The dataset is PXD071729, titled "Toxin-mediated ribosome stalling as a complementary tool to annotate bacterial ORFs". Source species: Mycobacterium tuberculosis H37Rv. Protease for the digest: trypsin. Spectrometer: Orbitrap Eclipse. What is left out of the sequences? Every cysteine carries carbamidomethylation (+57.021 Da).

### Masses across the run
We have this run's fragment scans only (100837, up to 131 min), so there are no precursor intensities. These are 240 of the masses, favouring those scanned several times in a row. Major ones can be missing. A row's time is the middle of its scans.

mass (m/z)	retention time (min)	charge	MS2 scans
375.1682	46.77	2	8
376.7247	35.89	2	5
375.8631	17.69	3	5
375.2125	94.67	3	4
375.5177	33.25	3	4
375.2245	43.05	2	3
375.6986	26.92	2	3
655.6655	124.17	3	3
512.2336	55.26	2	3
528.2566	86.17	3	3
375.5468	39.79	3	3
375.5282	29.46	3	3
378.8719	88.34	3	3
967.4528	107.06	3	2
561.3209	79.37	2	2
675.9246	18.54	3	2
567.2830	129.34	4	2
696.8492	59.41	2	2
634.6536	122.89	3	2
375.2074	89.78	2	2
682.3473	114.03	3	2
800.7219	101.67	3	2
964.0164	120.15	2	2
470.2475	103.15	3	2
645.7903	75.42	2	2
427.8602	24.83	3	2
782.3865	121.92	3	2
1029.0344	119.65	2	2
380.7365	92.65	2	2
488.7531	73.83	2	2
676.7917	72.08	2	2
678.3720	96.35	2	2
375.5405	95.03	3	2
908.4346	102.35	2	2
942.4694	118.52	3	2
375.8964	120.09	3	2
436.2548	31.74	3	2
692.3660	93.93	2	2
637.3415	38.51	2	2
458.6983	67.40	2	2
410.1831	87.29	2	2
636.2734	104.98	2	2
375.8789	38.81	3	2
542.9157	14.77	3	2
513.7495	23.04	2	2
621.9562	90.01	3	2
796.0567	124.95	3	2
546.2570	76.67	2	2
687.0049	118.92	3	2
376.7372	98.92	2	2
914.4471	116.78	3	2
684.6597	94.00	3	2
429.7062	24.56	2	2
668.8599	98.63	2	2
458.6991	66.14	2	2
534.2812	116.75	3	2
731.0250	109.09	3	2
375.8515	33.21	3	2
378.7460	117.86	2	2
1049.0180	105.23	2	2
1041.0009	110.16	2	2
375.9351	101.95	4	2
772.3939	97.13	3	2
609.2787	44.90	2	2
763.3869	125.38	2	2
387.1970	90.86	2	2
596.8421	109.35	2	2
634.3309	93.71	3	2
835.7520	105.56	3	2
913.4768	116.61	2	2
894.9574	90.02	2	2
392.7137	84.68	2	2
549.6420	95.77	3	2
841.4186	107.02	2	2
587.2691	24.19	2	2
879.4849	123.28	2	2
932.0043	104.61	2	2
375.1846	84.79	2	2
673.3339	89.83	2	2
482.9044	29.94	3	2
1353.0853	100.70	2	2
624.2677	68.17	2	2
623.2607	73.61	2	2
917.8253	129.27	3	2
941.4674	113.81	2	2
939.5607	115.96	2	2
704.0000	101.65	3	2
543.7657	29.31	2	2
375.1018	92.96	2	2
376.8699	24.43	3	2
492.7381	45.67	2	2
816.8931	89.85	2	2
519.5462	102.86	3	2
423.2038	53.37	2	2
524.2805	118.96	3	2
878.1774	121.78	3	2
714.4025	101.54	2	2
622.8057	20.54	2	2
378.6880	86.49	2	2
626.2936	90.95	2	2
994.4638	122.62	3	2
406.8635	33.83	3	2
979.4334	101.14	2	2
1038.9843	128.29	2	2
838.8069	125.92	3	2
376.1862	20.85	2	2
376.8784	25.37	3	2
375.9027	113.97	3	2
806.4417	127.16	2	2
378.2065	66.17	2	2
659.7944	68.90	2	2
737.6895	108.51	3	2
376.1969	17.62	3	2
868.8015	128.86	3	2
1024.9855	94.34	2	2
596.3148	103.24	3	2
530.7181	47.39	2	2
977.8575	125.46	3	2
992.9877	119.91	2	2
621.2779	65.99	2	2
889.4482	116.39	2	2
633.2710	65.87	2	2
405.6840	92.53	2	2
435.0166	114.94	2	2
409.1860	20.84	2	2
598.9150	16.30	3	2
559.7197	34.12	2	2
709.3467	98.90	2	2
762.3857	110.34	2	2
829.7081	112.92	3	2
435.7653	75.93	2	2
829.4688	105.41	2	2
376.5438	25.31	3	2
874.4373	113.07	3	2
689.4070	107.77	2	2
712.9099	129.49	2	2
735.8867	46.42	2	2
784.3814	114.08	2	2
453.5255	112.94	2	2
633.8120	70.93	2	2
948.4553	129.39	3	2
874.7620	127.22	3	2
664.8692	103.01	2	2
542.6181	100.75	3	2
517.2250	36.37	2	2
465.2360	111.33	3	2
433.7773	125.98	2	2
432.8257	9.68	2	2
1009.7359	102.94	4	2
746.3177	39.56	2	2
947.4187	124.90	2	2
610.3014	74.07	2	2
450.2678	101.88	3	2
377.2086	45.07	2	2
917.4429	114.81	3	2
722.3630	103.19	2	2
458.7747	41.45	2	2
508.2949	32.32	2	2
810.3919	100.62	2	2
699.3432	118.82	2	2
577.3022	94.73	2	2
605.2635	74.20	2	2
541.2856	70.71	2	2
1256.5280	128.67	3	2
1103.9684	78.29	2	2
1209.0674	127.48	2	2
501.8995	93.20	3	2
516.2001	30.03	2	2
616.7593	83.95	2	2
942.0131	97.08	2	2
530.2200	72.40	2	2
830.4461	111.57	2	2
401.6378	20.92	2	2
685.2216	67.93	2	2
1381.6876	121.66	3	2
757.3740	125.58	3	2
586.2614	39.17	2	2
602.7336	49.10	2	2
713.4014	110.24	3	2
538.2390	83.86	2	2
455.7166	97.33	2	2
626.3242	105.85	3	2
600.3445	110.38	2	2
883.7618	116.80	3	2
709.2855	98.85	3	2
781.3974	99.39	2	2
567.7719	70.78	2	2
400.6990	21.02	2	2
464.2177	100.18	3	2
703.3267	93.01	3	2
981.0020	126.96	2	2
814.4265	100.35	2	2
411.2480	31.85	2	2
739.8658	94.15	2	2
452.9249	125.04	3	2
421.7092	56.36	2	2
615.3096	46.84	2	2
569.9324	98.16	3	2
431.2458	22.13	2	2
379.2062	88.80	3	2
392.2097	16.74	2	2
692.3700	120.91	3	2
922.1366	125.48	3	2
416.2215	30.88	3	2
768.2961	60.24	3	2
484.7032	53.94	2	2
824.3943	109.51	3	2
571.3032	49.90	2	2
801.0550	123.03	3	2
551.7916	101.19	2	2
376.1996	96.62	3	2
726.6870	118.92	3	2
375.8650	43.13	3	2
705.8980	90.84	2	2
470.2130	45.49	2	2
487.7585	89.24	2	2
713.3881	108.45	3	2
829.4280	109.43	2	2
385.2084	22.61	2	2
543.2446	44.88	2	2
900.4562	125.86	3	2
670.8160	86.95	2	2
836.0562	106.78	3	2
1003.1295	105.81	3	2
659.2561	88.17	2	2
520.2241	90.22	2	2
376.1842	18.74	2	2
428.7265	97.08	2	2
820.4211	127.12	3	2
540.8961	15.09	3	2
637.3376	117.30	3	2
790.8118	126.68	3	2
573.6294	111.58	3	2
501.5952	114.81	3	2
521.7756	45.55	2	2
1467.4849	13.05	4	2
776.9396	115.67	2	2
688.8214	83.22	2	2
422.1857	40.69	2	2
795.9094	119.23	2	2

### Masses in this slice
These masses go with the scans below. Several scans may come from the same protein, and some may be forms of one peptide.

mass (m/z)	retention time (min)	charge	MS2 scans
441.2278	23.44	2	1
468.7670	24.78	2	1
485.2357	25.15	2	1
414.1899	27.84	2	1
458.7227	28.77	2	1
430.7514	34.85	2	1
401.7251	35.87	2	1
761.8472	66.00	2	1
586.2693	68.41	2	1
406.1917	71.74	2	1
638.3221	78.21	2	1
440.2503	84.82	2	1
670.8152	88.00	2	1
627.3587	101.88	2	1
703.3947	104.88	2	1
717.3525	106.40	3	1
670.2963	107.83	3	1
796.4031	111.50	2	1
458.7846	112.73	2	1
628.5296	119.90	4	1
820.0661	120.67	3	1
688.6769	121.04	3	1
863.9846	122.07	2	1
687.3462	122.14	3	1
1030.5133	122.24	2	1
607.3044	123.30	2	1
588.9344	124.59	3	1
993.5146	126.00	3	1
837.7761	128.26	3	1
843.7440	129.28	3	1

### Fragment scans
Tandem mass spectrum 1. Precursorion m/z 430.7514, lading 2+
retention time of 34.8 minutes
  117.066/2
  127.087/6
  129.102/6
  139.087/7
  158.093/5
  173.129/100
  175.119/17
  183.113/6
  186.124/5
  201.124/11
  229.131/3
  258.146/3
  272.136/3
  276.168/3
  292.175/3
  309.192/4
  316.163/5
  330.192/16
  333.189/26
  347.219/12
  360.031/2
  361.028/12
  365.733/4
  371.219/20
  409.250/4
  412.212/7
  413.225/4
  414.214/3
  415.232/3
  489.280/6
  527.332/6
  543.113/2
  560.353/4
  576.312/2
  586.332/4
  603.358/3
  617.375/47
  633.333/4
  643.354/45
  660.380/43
Annotated peaks:
- 175.12: y1
- 276.17: y2
- 333.19: y3
- 603.36: y5
- 660.38: y6
- 201.12: b2
- 258.15: b3
- 158.09: y1-NH3
- 316.16: y3-NH3
- 415.23: y4-NH3
- 586.33: y5-NH3
- 643.35: y6-NH3
- 183.11: b2-H2O
- 173.13: a2
- 229.13: internal-GK[+43.0058]
Proposed sequence: SLGK[+43.0058]VGTR
Match probability: 0.90

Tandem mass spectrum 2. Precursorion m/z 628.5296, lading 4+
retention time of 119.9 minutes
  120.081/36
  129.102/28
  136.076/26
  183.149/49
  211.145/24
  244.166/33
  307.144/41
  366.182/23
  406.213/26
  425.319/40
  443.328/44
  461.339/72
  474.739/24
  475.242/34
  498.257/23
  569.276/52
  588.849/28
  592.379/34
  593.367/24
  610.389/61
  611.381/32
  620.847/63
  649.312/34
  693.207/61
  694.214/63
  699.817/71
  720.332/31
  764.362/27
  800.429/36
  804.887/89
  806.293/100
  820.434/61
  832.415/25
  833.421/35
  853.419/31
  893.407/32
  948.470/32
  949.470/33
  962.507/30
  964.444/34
Annotated peaks:
- 307.14: y2
- 406.21: y3
- 764.36: y6
- 893.41: y7
- 964.44: y8
- 699.82: y12++
- 804.89: y14++
- 853.42: y15++
- 569.28: y15+++
- 693.21: b6
- 806.29: b7
- 129.10: y1-H2O
- 498.26: internal-PLTAD
- 120.08: Imm-F
Proposed sequence: DAIPENLPPLTADFAEDKDVCK, carrying an iron(III) ion in place of three protons (+52.911 Da) at an undetermined site
Match probability: 0.40

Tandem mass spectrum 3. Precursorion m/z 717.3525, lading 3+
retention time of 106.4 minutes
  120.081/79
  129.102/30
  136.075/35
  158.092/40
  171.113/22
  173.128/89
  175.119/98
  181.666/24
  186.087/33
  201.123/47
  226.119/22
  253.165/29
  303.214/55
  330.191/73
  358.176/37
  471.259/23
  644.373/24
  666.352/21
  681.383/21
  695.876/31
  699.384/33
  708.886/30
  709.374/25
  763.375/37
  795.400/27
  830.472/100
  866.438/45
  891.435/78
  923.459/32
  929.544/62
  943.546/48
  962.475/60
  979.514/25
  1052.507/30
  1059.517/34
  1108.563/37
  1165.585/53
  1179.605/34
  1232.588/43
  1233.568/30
Annotated peaks:
- 175.12: y1
- 303.21: y2
- 666.35: y5
- 795.40: y6
- 866.44: y7
- 979.51: y8
- 1108.56: y9
- 1179.61: y10
- 186.09: b2
- 358.18: b4
- 923.46: y17-H2O++
- 158.09: a2
- 120.08: Imm-F
Proposed sequence: NATAAEGLDQAELAETFDKR
Match probability: 0.99

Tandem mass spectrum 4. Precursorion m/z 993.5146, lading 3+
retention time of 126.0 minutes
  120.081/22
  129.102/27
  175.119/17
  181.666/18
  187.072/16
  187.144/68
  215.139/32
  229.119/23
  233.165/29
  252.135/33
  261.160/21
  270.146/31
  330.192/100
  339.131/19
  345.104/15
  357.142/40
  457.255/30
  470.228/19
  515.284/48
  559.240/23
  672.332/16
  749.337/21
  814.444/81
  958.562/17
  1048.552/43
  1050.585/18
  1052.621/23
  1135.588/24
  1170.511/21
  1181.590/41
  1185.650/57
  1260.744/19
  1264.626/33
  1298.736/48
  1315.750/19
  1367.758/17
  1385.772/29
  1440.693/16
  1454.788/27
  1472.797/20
Annotated peaks:
- 175.12: y1
- 814.44: y8
- 1048.55: y10
- 1135.59: y11
- 1264.63: y12
- 1181.59: y23++
- 187.07: b2
- 357.14: b4-H2O
- 470.23: b5-H2O
Proposed sequence: DASTLKPMLAAGNCVAIESPHPSPLSASR at M+1
Match probability: 0.90

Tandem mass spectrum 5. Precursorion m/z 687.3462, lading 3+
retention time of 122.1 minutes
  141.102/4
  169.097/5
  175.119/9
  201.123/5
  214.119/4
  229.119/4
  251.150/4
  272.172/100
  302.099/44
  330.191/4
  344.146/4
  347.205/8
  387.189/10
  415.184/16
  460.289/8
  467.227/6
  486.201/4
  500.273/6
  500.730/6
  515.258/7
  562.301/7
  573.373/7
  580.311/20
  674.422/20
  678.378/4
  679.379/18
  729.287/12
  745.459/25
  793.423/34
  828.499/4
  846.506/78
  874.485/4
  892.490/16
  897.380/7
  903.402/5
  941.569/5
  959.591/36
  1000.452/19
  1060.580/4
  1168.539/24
Annotated peaks:
- 175.12: y1
- 272.17: y2
- 515.26: y5
- 903.40: y8
- 1000.45: y9
- 500.73: y9++
- 1168.54: y11
- 251.15: b2
- 467.23: b4
- 580.31: b5
- 679.38: b6
- 793.42: b7
- 892.49: b8
- 1060.58: b10
- 562.30: b5-H2O
- 874.49: b8-H2O
- 141.10: internal-PA-CO
- 169.10: internal-PA
- 201.12: internal-LD-CO
- 214.12: internal-VN
- 229.12: internal-LD
- 486.20: internal-PSWD
Proposed sequence: HLDTIVNVPAPSWDAGDPR
Match probability: 0.99
Another precursor seems to contribute: ADDLLTATLLTAR (2+), giving b3 302.10, y3 347.21, b4 415.18, y4 460.29, y5 573.37, y6 674.42, y7 745.46, y8 846.51, y9 959.59

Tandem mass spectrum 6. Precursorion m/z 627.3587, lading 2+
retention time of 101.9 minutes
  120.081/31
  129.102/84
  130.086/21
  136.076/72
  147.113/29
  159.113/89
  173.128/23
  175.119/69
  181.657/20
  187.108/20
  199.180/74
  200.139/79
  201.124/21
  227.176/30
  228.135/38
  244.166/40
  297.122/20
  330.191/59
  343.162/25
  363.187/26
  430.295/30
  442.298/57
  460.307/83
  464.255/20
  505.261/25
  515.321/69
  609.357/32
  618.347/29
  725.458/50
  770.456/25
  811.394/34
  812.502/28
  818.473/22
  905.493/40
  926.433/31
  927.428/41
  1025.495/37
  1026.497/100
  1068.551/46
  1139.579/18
Annotated peaks:
- 147.11: y1
- 515.32: y5
- 725.46: y7
- 228.14: b2
- 343.16: b3
- 129.10: y1-H2O
- 130.09: y1-NH3
- 201.12: y2-NH3
- 200.14: a2
Proposed sequence: NLDVSPLPSLAK
Match probability: 0.99
Another precursor seems to contribute: SVYSSLIAASEK (2+), giving b2 187.11, y3 363.19, y5 505.26, y6 618.35, y9 905.49

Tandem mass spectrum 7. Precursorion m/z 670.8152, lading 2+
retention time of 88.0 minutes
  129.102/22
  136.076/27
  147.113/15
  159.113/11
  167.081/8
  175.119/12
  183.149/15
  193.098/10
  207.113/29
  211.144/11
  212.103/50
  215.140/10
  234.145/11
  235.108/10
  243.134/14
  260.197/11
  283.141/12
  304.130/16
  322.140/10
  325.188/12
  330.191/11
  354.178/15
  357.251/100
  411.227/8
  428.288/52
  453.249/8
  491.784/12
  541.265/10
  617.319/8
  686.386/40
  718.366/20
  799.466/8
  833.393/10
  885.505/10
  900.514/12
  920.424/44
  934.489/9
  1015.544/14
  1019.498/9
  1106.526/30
Annotated peaks:
- 175.12: y1
- 617.32: y5
- 718.37: y6
- 833.39: y7
- 920.42: y8
- 1019.50: y9
- 1106.53: y10
- 235.11: b2
- 322.14: b3
- 304.13: b3-H2O
- 207.11: a2
- 136.08: Imm-Y
Proposed sequence: AYSVSDTANAWR
Match probability: 0.99
Another precursor seems to contribute: PNLTDLPGQAVSK (2+), giving y1 147.11, b2 212.10, y2 234.15, b3 325.19, b5 541.27, y7 686.39, y8 799.47, y10 1015.54

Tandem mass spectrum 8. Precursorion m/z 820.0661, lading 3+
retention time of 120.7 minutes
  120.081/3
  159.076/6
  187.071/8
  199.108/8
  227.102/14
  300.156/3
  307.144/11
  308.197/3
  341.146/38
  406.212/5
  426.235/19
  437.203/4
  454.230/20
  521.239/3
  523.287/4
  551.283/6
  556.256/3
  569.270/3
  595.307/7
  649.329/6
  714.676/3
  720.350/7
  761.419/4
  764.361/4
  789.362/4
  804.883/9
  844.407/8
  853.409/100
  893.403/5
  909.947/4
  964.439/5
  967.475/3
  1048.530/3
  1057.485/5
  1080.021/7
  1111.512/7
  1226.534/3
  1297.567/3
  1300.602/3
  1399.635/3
Annotated peaks:
- 307.14: y2
- 406.21: y3
- 521.24: y4
- 649.33: y5
- 764.36: y6
- 893.40: y7
- 964.44: y8
- 1111.51: y9
- 556.26: y9++
- 1226.53: y10
- 1297.57: y11
- 804.88: y14++
- 853.41: y15++
- 909.95: y16++
- 1080.02: y19++
- 720.35: y19+++
- 187.07: b2
- 300.16: b3
- 844.41: y15-H2O++
- 159.08: a2
- 199.11: internal-PE-CO
- 227.10: internal-PE
- 308.20: internal-LPP
- 341.15: internal-PEN
- 454.23: internal-IPEN
- 551.28: internal-PENLP
- 595.31: internal-PPLTAD
- 120.08: Imm-F
Proposed sequence: DAIPENLPPLTADFAEDKDVCK
Match probability: 0.99

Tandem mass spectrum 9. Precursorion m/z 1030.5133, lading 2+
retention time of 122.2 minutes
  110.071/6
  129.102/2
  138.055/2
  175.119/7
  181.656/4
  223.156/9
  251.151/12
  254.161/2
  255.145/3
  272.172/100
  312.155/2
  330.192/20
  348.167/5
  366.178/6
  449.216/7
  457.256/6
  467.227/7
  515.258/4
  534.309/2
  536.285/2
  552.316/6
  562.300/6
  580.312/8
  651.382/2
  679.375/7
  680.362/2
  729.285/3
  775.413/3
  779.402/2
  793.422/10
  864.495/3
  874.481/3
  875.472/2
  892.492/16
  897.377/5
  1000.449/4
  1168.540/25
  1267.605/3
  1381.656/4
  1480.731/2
Same neutral mass as scan 5, in a different charge state and at about the same time. Shared peaks include that scan's b6, b7, b8, y1, y2, y5, y9 and y11.
Annotated peaks:
- 175.12: y1
- 272.17: y2
- 515.26: y5
- 1000.45: y9
- 1168.54: y11
- 1267.61: y12
- 1381.66: y13
- 1480.73: y14
- 251.15: b2
- 366.18: b3
- 467.23: b4
- 580.31: b5
- 679.38: b6
- 793.42: b7
- 892.49: b8
- 254.16: y2-H2O
- 255.15: y2-NH3
- 348.17: b3-H2O
- 449.22: b4-H2O
- 562.30: b5-H2O
- 775.41: b7-H2O
- 874.48: b8-H2O
- 875.47: b8-NH3
- 223.16: a2
- 552.32: a5
- 651.38: a6
- 864.50: a8
- 110.07: Imm-H
Proposed sequence: HLDTIVNVPAPSWDAGDPR
Match probability: 0.99

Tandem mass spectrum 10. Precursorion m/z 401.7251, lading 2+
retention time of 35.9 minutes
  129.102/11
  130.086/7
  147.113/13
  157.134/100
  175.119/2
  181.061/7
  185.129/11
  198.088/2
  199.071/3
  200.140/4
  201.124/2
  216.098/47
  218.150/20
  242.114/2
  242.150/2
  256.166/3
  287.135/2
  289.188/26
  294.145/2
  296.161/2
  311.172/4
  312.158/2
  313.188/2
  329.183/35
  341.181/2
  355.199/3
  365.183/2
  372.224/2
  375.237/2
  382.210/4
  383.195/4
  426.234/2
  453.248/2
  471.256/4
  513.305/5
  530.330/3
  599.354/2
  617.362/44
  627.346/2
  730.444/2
Annotated peaks: no ion series assigned
Proposed sequence: none found
Seems to contain ions of: AISQLAAK (2+), giving y1 147.11, b2 185.13, y2 218.15, y3 289.19, b5 513.31, y5 530.33, y6 617.36, y7 730.44

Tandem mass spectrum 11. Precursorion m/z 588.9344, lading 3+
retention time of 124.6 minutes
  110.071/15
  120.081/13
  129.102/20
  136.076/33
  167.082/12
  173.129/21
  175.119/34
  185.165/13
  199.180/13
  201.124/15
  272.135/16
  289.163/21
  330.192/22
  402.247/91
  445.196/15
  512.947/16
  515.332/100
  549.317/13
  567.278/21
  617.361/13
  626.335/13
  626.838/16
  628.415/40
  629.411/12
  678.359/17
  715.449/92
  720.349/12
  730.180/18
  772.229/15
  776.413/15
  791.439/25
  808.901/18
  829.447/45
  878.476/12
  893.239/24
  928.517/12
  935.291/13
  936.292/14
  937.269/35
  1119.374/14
Annotated peaks:
- 175.12: y1
- 289.16: y2
- 402.25: y3
- 515.33: y4
- 628.42: y5
- 715.45: y6
- 937.27: b7
- 272.14: y2-NH3
- 1119.37: b9-H2O
- 173.13: internal-LS-CO
- 201.12: internal-LS
- 136.08: Imm-Y
Proposed sequence: M[+15.9949]PCTEDYLSLILNR with an aluminium ion in place of three protons (+23.958 Da); the site is not settled
Match probability: 0.90

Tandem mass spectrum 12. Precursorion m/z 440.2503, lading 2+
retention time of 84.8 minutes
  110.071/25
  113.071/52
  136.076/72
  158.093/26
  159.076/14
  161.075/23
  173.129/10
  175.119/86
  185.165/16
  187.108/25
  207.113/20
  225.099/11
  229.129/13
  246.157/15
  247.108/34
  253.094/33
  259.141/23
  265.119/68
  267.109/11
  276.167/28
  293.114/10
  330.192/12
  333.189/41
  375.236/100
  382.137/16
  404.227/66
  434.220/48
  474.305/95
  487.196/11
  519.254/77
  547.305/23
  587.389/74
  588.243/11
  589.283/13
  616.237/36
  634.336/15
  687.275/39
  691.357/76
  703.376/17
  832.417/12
Annotated peaks:
- 175.12: y1
- 276.17: y2
- 375.24: y3
- 474.31: y4
- 587.39: y5
- 293.11: b2
- 158.09: y1-NH3
- 259.14: y2-NH3
- 265.12: a2
- 136.08: Imm-Y
Proposed sequence: EYLVVTR
Match probability: 0.99
Another precursor seems to contribute: AYDHEAIDASAR (3+), giving y2 246.16, y3 333.19, y4 404.23, b4 487.20, y5 519.25, b5 616.24, b6 687.28, y7 703.38, y8 832.42

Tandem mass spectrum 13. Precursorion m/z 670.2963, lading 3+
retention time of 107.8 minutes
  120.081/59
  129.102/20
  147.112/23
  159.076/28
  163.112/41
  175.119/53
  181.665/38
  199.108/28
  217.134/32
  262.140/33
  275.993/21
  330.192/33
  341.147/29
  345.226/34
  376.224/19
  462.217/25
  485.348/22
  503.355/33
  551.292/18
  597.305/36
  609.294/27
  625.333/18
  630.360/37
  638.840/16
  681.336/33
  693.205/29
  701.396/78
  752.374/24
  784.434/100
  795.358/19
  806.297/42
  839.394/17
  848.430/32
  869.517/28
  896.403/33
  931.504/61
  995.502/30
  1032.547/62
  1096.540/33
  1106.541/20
Annotated peaks:
- 147.11: y1
- 262.14: y2
- 462.22: y4
- 609.29: y5
- 795.36: y7
- 896.40: y8
- 1106.54: y10
- 693.21: b6
- 806.30: b7
- 129.10: y1-H2O
- 159.08: a2
- 120.08: Imm-F
Proposed sequence: DAIPENLPPLTADFAEDK with an iron(III) ion in place of three protons (+52.911 Da) (unlocalised)
Match probability: 0.90

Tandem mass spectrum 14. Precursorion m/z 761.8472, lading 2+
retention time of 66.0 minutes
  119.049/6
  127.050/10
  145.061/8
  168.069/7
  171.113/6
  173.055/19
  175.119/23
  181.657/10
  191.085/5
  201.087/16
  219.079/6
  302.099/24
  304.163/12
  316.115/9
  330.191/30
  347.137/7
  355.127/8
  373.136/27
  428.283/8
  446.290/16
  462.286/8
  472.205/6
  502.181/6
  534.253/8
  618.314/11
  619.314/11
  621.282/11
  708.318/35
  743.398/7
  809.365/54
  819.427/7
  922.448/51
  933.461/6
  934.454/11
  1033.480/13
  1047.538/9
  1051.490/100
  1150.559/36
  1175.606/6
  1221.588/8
Annotated peaks:
- 175.12: y1
- 304.16: y2
- 534.25: y4
- 621.28: y5
- 708.32: y6
- 809.37: y7
- 922.45: y8
- 1051.49: y9
- 1150.56: y10
- 1221.59: y11
- 173.06: b2
- 302.10: b3
- 373.14: b4
- 472.21: b5
- 1033.48: y9-H2O
- 355.13: b4-H2O
- 145.06: a2
- 171.11: internal-AV
- 201.09: internal-EA
- 316.12: internal-DEA
Proposed sequence: GDEAVELTSSTEER
Match probability: 0.99

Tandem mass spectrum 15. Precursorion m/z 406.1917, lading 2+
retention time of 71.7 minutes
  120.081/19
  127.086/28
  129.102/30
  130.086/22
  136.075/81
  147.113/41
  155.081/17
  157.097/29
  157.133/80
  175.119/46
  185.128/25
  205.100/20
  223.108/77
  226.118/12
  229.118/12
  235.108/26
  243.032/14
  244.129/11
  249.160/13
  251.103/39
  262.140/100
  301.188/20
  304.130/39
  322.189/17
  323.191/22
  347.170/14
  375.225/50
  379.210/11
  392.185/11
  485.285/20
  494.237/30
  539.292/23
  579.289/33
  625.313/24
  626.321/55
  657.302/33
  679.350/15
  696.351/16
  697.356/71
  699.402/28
Annotated peaks:
- 175.12: y1
- 322.19: y2
- 379.21: y3
- 579.29: y5
- 304.13: b3
- 205.10: a2
- 120.08: Imm-F
Proposed sequence: TMAEGFR
Match probability: 0.90
Lower-ranked matches: GPYFGDR, 0.05
Another sequence also explains some of the peaks.

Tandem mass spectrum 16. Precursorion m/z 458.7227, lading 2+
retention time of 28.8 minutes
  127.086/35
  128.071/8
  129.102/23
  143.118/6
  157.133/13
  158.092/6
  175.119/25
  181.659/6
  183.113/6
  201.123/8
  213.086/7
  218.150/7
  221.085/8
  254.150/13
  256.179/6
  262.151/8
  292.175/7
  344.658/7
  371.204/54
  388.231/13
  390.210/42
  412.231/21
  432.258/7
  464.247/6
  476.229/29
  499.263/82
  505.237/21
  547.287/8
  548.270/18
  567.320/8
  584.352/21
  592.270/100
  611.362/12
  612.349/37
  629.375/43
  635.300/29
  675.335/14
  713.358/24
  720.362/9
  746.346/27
Annotated peaks:
- 218.15: y2
- 548.27: y5
- 635.30: y6
- 129.10: y1-H2O
- 201.12: y2-NH3
- 254.15: a3
Proposed sequence: [-17.0265]-QGISSENAK
Match probability: 0.90

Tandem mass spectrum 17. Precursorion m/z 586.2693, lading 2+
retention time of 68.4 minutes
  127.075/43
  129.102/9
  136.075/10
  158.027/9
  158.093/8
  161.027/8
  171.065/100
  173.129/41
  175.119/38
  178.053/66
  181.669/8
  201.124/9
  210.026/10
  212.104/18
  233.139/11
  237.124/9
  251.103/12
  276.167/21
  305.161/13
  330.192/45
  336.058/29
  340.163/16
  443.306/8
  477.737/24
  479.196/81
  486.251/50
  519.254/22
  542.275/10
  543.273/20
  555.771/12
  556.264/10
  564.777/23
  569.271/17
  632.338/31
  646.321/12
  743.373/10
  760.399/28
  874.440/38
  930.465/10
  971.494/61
Annotated peaks: no ion series assigned
Proposed sequence: no peptide assigned

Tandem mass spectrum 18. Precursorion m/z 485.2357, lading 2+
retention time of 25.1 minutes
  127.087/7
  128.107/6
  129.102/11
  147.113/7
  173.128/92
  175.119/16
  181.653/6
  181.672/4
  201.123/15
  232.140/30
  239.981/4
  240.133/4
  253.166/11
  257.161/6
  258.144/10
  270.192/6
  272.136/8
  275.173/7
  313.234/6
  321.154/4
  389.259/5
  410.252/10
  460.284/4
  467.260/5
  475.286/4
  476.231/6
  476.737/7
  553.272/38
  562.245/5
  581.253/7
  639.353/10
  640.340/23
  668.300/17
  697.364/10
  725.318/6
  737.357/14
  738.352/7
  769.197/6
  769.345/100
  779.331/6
Annotated peaks:
- 175.12: y1
- 553.27: y4
- 668.30: y5
- 769.35: y6
- 201.12: b2
- 321.15: y2-NH3
- 173.13: a2
- 476.23: precursor-H2O++
- 476.74: precursor-H2O++ isotope
Proposed sequence: TVTDSQYR
Match probability: 0.99

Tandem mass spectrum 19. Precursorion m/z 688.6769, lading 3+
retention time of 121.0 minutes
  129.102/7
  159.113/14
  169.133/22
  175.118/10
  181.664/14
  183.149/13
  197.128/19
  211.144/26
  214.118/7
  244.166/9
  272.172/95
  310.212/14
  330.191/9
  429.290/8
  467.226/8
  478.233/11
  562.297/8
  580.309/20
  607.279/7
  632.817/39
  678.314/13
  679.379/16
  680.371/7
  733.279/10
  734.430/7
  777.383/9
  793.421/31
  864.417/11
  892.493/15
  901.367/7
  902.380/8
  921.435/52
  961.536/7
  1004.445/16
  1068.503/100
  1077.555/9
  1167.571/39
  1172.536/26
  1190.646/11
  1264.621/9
Annotated peaks:
- 175.12: y1
- 272.17: y2
- 1004.45: y9
- 1172.54: y11
- 467.23: b4
- 580.31: b5
- 679.38: b6
- 793.42: b7
- 892.49: b8
- 562.30: b5-H2O
Proposed sequence: HLDTIVNVPAPSW[+3.9949]DAGDPR
Match probability: 0.35

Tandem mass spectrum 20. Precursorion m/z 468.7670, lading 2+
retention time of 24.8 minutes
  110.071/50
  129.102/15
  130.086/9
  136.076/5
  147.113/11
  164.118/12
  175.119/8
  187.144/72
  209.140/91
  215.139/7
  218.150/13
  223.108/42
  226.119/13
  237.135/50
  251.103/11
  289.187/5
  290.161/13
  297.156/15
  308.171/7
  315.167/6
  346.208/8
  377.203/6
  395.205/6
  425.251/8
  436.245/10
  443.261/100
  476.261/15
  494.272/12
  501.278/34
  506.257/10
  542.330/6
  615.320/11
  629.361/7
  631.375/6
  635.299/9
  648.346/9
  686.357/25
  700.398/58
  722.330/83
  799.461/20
Annotated peaks:
- 147.11: y1
- 218.15: y2
- 289.19: y3
- 346.21: y4
- 443.26: y5
- 542.33: y6
- 629.36: y7
- 700.40: y8
- 799.46: y9
- 237.14: b2
- 308.17: b3
- 395.21: b4
- 494.27: b5
- 648.35: b7
- 129.10: y1-H2O
- 130.09: y1-NH3
- 290.16: b3-H2O
- 476.26: b5-H2O
- 209.14: a2
- 226.12: internal-PGA
- 297.16: internal-PGAA
- 110.07: Imm-H
Proposed sequence: HVASVPGAAK
Match probability: 0.99

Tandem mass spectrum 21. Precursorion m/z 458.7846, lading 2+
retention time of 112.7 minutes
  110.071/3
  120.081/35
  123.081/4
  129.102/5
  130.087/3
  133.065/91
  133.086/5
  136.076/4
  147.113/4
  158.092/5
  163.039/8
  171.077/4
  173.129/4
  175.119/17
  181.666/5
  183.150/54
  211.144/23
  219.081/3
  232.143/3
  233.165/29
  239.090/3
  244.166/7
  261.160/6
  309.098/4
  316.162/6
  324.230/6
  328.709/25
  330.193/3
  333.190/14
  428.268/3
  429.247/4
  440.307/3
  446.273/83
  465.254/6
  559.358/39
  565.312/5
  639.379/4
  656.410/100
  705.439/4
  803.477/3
Annotated peaks:
- 175.12: y1
- 232.14: y2
- 333.19: y3
- 446.27: y4
- 559.36: y5
- 656.41: y6
- 328.71: y6++
- 803.48: y7
- 261.16: b2
- 158.09: y1-NH3
- 316.16: y3-NH3
- 429.25: y4-NH3
- 639.38: y6-NH3
- 233.17: a2
- 183.15: internal-PI-CO
- 211.14: internal-PI
- 324.23: internal-PII
- 120.08: Imm-F
Proposed sequence: IFPIITGR
Match probability: 0.99

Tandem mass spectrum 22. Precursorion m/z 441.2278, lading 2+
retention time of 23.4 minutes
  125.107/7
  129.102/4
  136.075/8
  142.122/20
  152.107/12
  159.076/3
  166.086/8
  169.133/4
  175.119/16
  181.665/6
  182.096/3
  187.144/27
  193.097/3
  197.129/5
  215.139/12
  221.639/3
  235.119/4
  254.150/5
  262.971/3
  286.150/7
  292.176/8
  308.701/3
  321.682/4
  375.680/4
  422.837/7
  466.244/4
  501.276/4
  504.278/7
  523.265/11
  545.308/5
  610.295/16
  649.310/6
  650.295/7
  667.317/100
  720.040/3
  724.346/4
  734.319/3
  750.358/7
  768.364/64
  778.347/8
Annotated peaks:
- 175.12: y1
- 466.24: y3
- 523.27: y4
- 610.30: y5
- 667.32: y6
- 768.36: y7
- 215.14: b2
- 286.15: y2-NH3
- 649.31: y6-H2O
- 650.30: y6-NH3
- 750.36: y7-H2O
- 375.68: y7-H2O++
- 197.13: b2-H2O
- 254.15: b3-H2O
- 187.14: a2
- 159.08: internal-TG
- 136.08: Imm-Y
Proposed sequence: LTGSGYQR
Match probability: 0.99

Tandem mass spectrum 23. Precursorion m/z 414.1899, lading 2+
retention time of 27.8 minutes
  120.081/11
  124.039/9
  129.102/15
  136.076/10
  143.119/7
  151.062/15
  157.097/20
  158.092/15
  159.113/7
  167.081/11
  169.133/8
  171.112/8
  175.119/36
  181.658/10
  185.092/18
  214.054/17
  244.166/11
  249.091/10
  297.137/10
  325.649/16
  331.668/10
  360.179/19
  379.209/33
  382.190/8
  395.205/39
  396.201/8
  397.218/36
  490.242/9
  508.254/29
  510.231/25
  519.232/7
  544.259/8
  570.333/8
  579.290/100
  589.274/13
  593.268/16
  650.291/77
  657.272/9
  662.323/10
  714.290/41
Against scan 15, the neutral mass is about 16.00 Da heavier. Shared peaks include scan 15's y1, y3 and y5.
Annotated peaks:
- 175.12: y1
- 379.21: y3
- 508.25: y4
- 579.29: y5
- 249.09: b2
- 158.09: y1-NH3
- 490.24: y4-H2O
- 662.32: y6-CH4SO
- 185.09: b2-CH4SO
- 382.19: precursor-CH4SO++
- 120.08: Imm-F
Proposed sequence: TM[+15.9949]AEGFR
Match probability: 0.99

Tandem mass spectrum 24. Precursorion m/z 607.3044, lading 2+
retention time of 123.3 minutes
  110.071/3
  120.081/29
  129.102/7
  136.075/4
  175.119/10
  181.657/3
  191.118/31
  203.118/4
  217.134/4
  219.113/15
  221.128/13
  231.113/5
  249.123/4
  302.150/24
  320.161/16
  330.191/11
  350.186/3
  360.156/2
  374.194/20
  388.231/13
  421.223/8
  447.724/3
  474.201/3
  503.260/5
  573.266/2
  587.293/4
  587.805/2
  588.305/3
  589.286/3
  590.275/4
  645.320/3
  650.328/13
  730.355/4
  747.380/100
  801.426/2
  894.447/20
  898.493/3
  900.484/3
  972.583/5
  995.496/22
Annotated peaks:
- 175.12: y1
- 388.23: y3
- 503.26: y4
- 650.33: y5
- 747.38: y6
- 374.19: y6++
- 894.45: y7
- 447.72: y7++
- 995.50: y8
- 219.11: b2
- 320.16: b3
- 730.36: y6-NH3
- 302.15: b3-H2O
- 191.12: a2
- 221.13: internal-FT-CO
- 231.11: internal-FT-H2O
- 249.12: internal-FT
- 360.16: internal-PFD
- 474.20: internal-PFDN
- 573.27: internal-PFDNV
- 120.08: Imm-F
Proposed sequence: AFTFPFDNVR
Match probability: 0.99

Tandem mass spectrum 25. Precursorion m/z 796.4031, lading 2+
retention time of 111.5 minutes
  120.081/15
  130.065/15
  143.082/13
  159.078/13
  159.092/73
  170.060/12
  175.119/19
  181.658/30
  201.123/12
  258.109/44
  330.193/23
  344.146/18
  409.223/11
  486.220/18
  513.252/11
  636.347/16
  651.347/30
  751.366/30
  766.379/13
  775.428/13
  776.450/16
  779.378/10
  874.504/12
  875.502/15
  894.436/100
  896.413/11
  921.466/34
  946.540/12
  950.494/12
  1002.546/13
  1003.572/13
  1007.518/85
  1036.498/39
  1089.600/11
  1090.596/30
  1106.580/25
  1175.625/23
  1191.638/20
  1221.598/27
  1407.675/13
Annotated peaks:
- 175.12: y1
- 409.22: y3
- 651.35: y5
- 766.38: y6
- 894.44: y8
- 1007.52: y9
- 1106.58: y10
- 143.08: b2
- 258.11: b3
- 486.22: b5
- 344.15: internal-DLD
Proposed sequence: AADLDVLGADIEAYR
Match probability: 0.99
Another precursor seems to contribute: WGSNLDGIDFDNIK (2+), giving y6 751.37, y8 921.47, y9 1036.50, y13 1407.68

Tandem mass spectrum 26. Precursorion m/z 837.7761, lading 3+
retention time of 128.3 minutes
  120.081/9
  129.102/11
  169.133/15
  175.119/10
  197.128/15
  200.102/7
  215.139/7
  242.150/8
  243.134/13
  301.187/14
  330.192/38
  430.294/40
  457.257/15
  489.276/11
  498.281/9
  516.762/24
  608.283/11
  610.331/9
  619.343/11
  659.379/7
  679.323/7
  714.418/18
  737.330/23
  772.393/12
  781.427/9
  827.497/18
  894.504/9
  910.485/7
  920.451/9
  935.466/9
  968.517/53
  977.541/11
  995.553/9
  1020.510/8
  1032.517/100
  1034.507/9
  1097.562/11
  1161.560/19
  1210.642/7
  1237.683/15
Annotated peaks:
- 175.12: y1
- 608.28: y5
- 737.33: y6
- 935.47: y8
- 1032.52: y9
- 516.76: y9++
- 1161.56: y10
- 200.10: b2
- 781.43: b8
- 894.50: b9
- 995.55: b10
- 498.28: b10++
- 1237.68: b12
- 619.34: b12++
- 772.39: y7-CH4SO
- 968.52: y9-CH4SO
- 1097.56: y10-CH4SO
- 1210.64: y11-CH4SO
- 977.54: b10-H2O
- 489.28: b10-H2O++
- 610.33: b12-H2O++
- 169.13: internal-PV-CO
- 197.13: internal-PV
- 215.14: internal-LT
- 243.13: internal-LE
Proposed sequence: AQKPVADALTLELEPVVEANM[+15.9949]TR
Match probability: 0.99

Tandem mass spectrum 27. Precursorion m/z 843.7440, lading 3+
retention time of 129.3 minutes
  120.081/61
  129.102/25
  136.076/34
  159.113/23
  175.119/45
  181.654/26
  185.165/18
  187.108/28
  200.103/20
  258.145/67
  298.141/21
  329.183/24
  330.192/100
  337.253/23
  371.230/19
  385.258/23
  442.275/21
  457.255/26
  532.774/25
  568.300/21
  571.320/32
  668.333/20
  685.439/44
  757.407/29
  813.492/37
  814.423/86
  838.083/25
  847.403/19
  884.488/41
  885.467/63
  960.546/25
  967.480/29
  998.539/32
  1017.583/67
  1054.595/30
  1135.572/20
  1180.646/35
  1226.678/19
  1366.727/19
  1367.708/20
Annotated peaks:
- 175.12: y1
- 685.44: y6
- 813.49: y7
- 1017.58: y9
- 1180.65: y10
- 1366.73: y12
- 371.23: internal-EKL
- 120.08: Imm-F
- 136.08: Imm-Y
Proposed sequence: QNCDQFEKLGEYGFQNALIVR
Match probability: 0.90

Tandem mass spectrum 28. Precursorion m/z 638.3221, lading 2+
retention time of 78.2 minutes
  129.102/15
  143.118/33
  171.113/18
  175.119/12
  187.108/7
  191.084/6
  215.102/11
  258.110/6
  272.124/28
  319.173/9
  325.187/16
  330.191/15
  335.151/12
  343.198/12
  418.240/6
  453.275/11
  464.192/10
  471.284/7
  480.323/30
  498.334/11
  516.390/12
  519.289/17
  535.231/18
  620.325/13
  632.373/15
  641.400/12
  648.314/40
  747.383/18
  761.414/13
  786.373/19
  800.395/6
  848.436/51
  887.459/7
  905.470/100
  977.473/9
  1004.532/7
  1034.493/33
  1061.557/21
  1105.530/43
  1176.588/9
Annotated peaks:
- 175.12: y1
- 335.15: y2
- 464.19: y3
- 535.23: y4
- 648.31: y5
- 747.38: y6
- 848.44: y7
- 977.47: y8
- 1034.49: y9
- 1105.53: y10
- 171.11: b2
- 143.12: a2
- 258.11: internal-AGE
Proposed sequence: AVAGETVLAECR
Match probability: 0.99
Another precursor seems to contribute: VDGVGSELTVSGR (2+), giving b2 215.10, b3 272.12, y3 319.17, y4 418.24, y5 519.29, y6 632.37, y7 761.41, y9 905.47, y10 1004.53, y11 1061.56, y12 1176.59

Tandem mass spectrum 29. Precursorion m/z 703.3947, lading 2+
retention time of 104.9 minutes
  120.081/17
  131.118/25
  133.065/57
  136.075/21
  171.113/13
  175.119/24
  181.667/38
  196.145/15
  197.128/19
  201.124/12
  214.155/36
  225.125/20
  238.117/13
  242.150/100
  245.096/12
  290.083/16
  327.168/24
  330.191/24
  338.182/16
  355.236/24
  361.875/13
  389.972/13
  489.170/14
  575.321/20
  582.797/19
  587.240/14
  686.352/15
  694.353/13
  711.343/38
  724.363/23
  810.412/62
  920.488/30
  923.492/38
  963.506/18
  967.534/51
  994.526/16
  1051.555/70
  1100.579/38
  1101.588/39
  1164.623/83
Annotated peaks:
- 175.12: y1
- 338.18: y2
- 711.34: y6
- 810.41: y7
- 923.49: y8
- 994.53: y9
- 1051.56: y10
- 1164.62: y11
- 242.15: b2
- 355.24: b3
- 225.13: b2-NH3
- 214.16: a2
- 171.11: internal-LG
- 201.12: internal-VT
- 136.08: Imm-Y
Proposed sequence: LQLGALVTGNTYR
Match probability: 0.99

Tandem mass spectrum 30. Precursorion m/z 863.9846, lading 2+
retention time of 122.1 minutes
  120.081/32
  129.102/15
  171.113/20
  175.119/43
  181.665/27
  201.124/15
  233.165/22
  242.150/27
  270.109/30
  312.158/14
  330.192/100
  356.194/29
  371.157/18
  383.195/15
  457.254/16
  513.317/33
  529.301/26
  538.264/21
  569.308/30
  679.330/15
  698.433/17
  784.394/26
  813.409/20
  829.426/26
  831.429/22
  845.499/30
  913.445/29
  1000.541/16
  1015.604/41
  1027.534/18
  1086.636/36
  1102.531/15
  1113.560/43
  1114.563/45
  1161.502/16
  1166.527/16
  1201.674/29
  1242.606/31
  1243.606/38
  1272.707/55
Annotated peaks:
- 175.12: y1
- 513.32: y4
- 698.43: y6
- 845.50: y7
- 1015.60: y9
- 1086.64: y10
- 1201.67: y11
- 1272.71: y12
- 242.15: b2
- 356.19: b3
- 120.08: Imm-F
Proposed sequence: LQNVADAGIFGKPQLR
Match probability: 0.99
Another precursor seems to contribute: TPGDLESLEFVTFDR (2+), giving b4 371.16, y4 538.26, y7 913.45, y9 1113.56, y10 1242.61

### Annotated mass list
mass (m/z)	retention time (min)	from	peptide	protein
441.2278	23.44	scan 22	LTGSGYQR	Putative oxidoreductase SadH (O50460)
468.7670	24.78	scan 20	HVASVPGAAK	dop
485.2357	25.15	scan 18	TVTDSQYR	gmhA
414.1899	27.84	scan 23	TM[+15.9949]AEGFR	Oxidoreductase (A0A655I1I2)
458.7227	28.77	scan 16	[-17.0265]-QGISSENAK	Rv0566c
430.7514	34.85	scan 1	SLGK[+43.0058]VGTR	ALB of Bos taurus, a contaminant
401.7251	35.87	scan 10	unassigned	-
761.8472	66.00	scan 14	GDEAVELTSSTEER	Rv0566c
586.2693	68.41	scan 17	unassigned	-
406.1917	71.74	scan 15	TMAEGFR	Oxidoreductase (A0A655I1I2)
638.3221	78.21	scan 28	AVAGETVLAECR	psd
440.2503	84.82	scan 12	EYLVVTR	desA2
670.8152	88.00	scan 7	AYSVSDTANAWR	Oxidoreductase (A0A655I1I2)
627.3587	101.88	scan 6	NLDVSPLPSLAK	Rv3090
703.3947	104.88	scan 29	LQLGALVTGNTYR	Oxidoreductase (A0A655I1I2)
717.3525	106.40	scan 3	NATAAEGLDQAELAETFDKR	Putative oxidoreductase SadH (O50460)
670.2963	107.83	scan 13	DAIPENLPPLTADFAEDK + an iron(III) ion in place of three protons (+52.911 Da) (site open)	ALB of Bos taurus, a contaminant
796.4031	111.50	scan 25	AADLDVLGADIEAYR	desA2
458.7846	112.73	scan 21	IFPIITGR	Putative oxidoreductase SadH (O50460)
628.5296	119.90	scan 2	DAIPENLPPLTADFAEDKDVCK with an iron(III) ion in place of three protons (+52.911 Da); the site is not settled (only a guess)	ALB of Bos taurus, a contaminant, if the peptide is right
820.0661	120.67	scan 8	DAIPENLPPLTADFAEDKDVCK	ALB of Bos taurus, a contaminant
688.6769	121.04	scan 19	HLDTIVNVPAPSW[+3.9949]DAGDPR (only a guess)	Oxidoreductase (A0A655I1I2), if the peptide is right
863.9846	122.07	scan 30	LQNVADAGIFGKPQLR	desA2
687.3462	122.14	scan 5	HLDTIVNVPAPSWDAGDPR	Oxidoreductase (A0A655I1I2)
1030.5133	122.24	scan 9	HLDTIVNVPAPSWDAGDPR	Oxidoreductase (A0A655I1I2)
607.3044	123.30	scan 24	AFTFPFDNVR	ung
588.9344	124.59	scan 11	M[+15.9949]PCTEDYLSLILNR with an aluminium ion in place of three protons (+23.958 Da) (unlocalised)	ALB of Bos taurus, a contaminant
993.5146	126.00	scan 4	DASTLKPMLAAGNCVAIESPHPSPLSASR at M+1	ung
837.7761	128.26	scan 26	AQKPVADALTLELEPVVEANM[+15.9949]TR	desA2
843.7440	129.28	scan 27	QNCDQFEKLGEYGFQNALIVR	ALB of Bos taurus, a contaminant

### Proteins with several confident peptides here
- Scans 1, 8, 11, 13 and 27: 5 peptides of Albumin (ALB, P02769, Bos taurus), a common contaminant. These scans cover residues 319-340, 413-433, 452-459 and 469-482 of its 607 residues. Scan 2 may belong here too.
- Scans 3, 21 and 22: 3 peptides of Putative oxidoreductase SadH (Rv1245c, O50460). These scans cover residues 197-216 and 255-270 of its 276 residues.
- Scans 4 and 24: 2 peptides of Uracil-DNA glycosylase (ung, P9WFQ9). These scans cover residues 52-61 and 171-199 of its 227 residues.
- Scans 5, 7, 9, 15, 23 and 29: 4 peptides of Oxidoreductase (rutA_3, A0A655I1I2). These scans cover residues 15-21, 69-99 and 309-321 of its 540 residues. Scan 19 may belong here too.
- Scans 12, 25, 26 and 30: 4 peptides of Putative acyl-[acyl-carrier-protein] desaturase DesA2 (desA2, P9WNZ5). These scans cover residues 2-24, 116-122, 219-233 and 236-251 of its 275 residues.
- Scans 14 and 16: 2 peptides of Nucleotide-binding protein Rv0566c (Rv0566c, P9WFK9). These scans cover residues 45-58 and 100-108 of its 163 residues.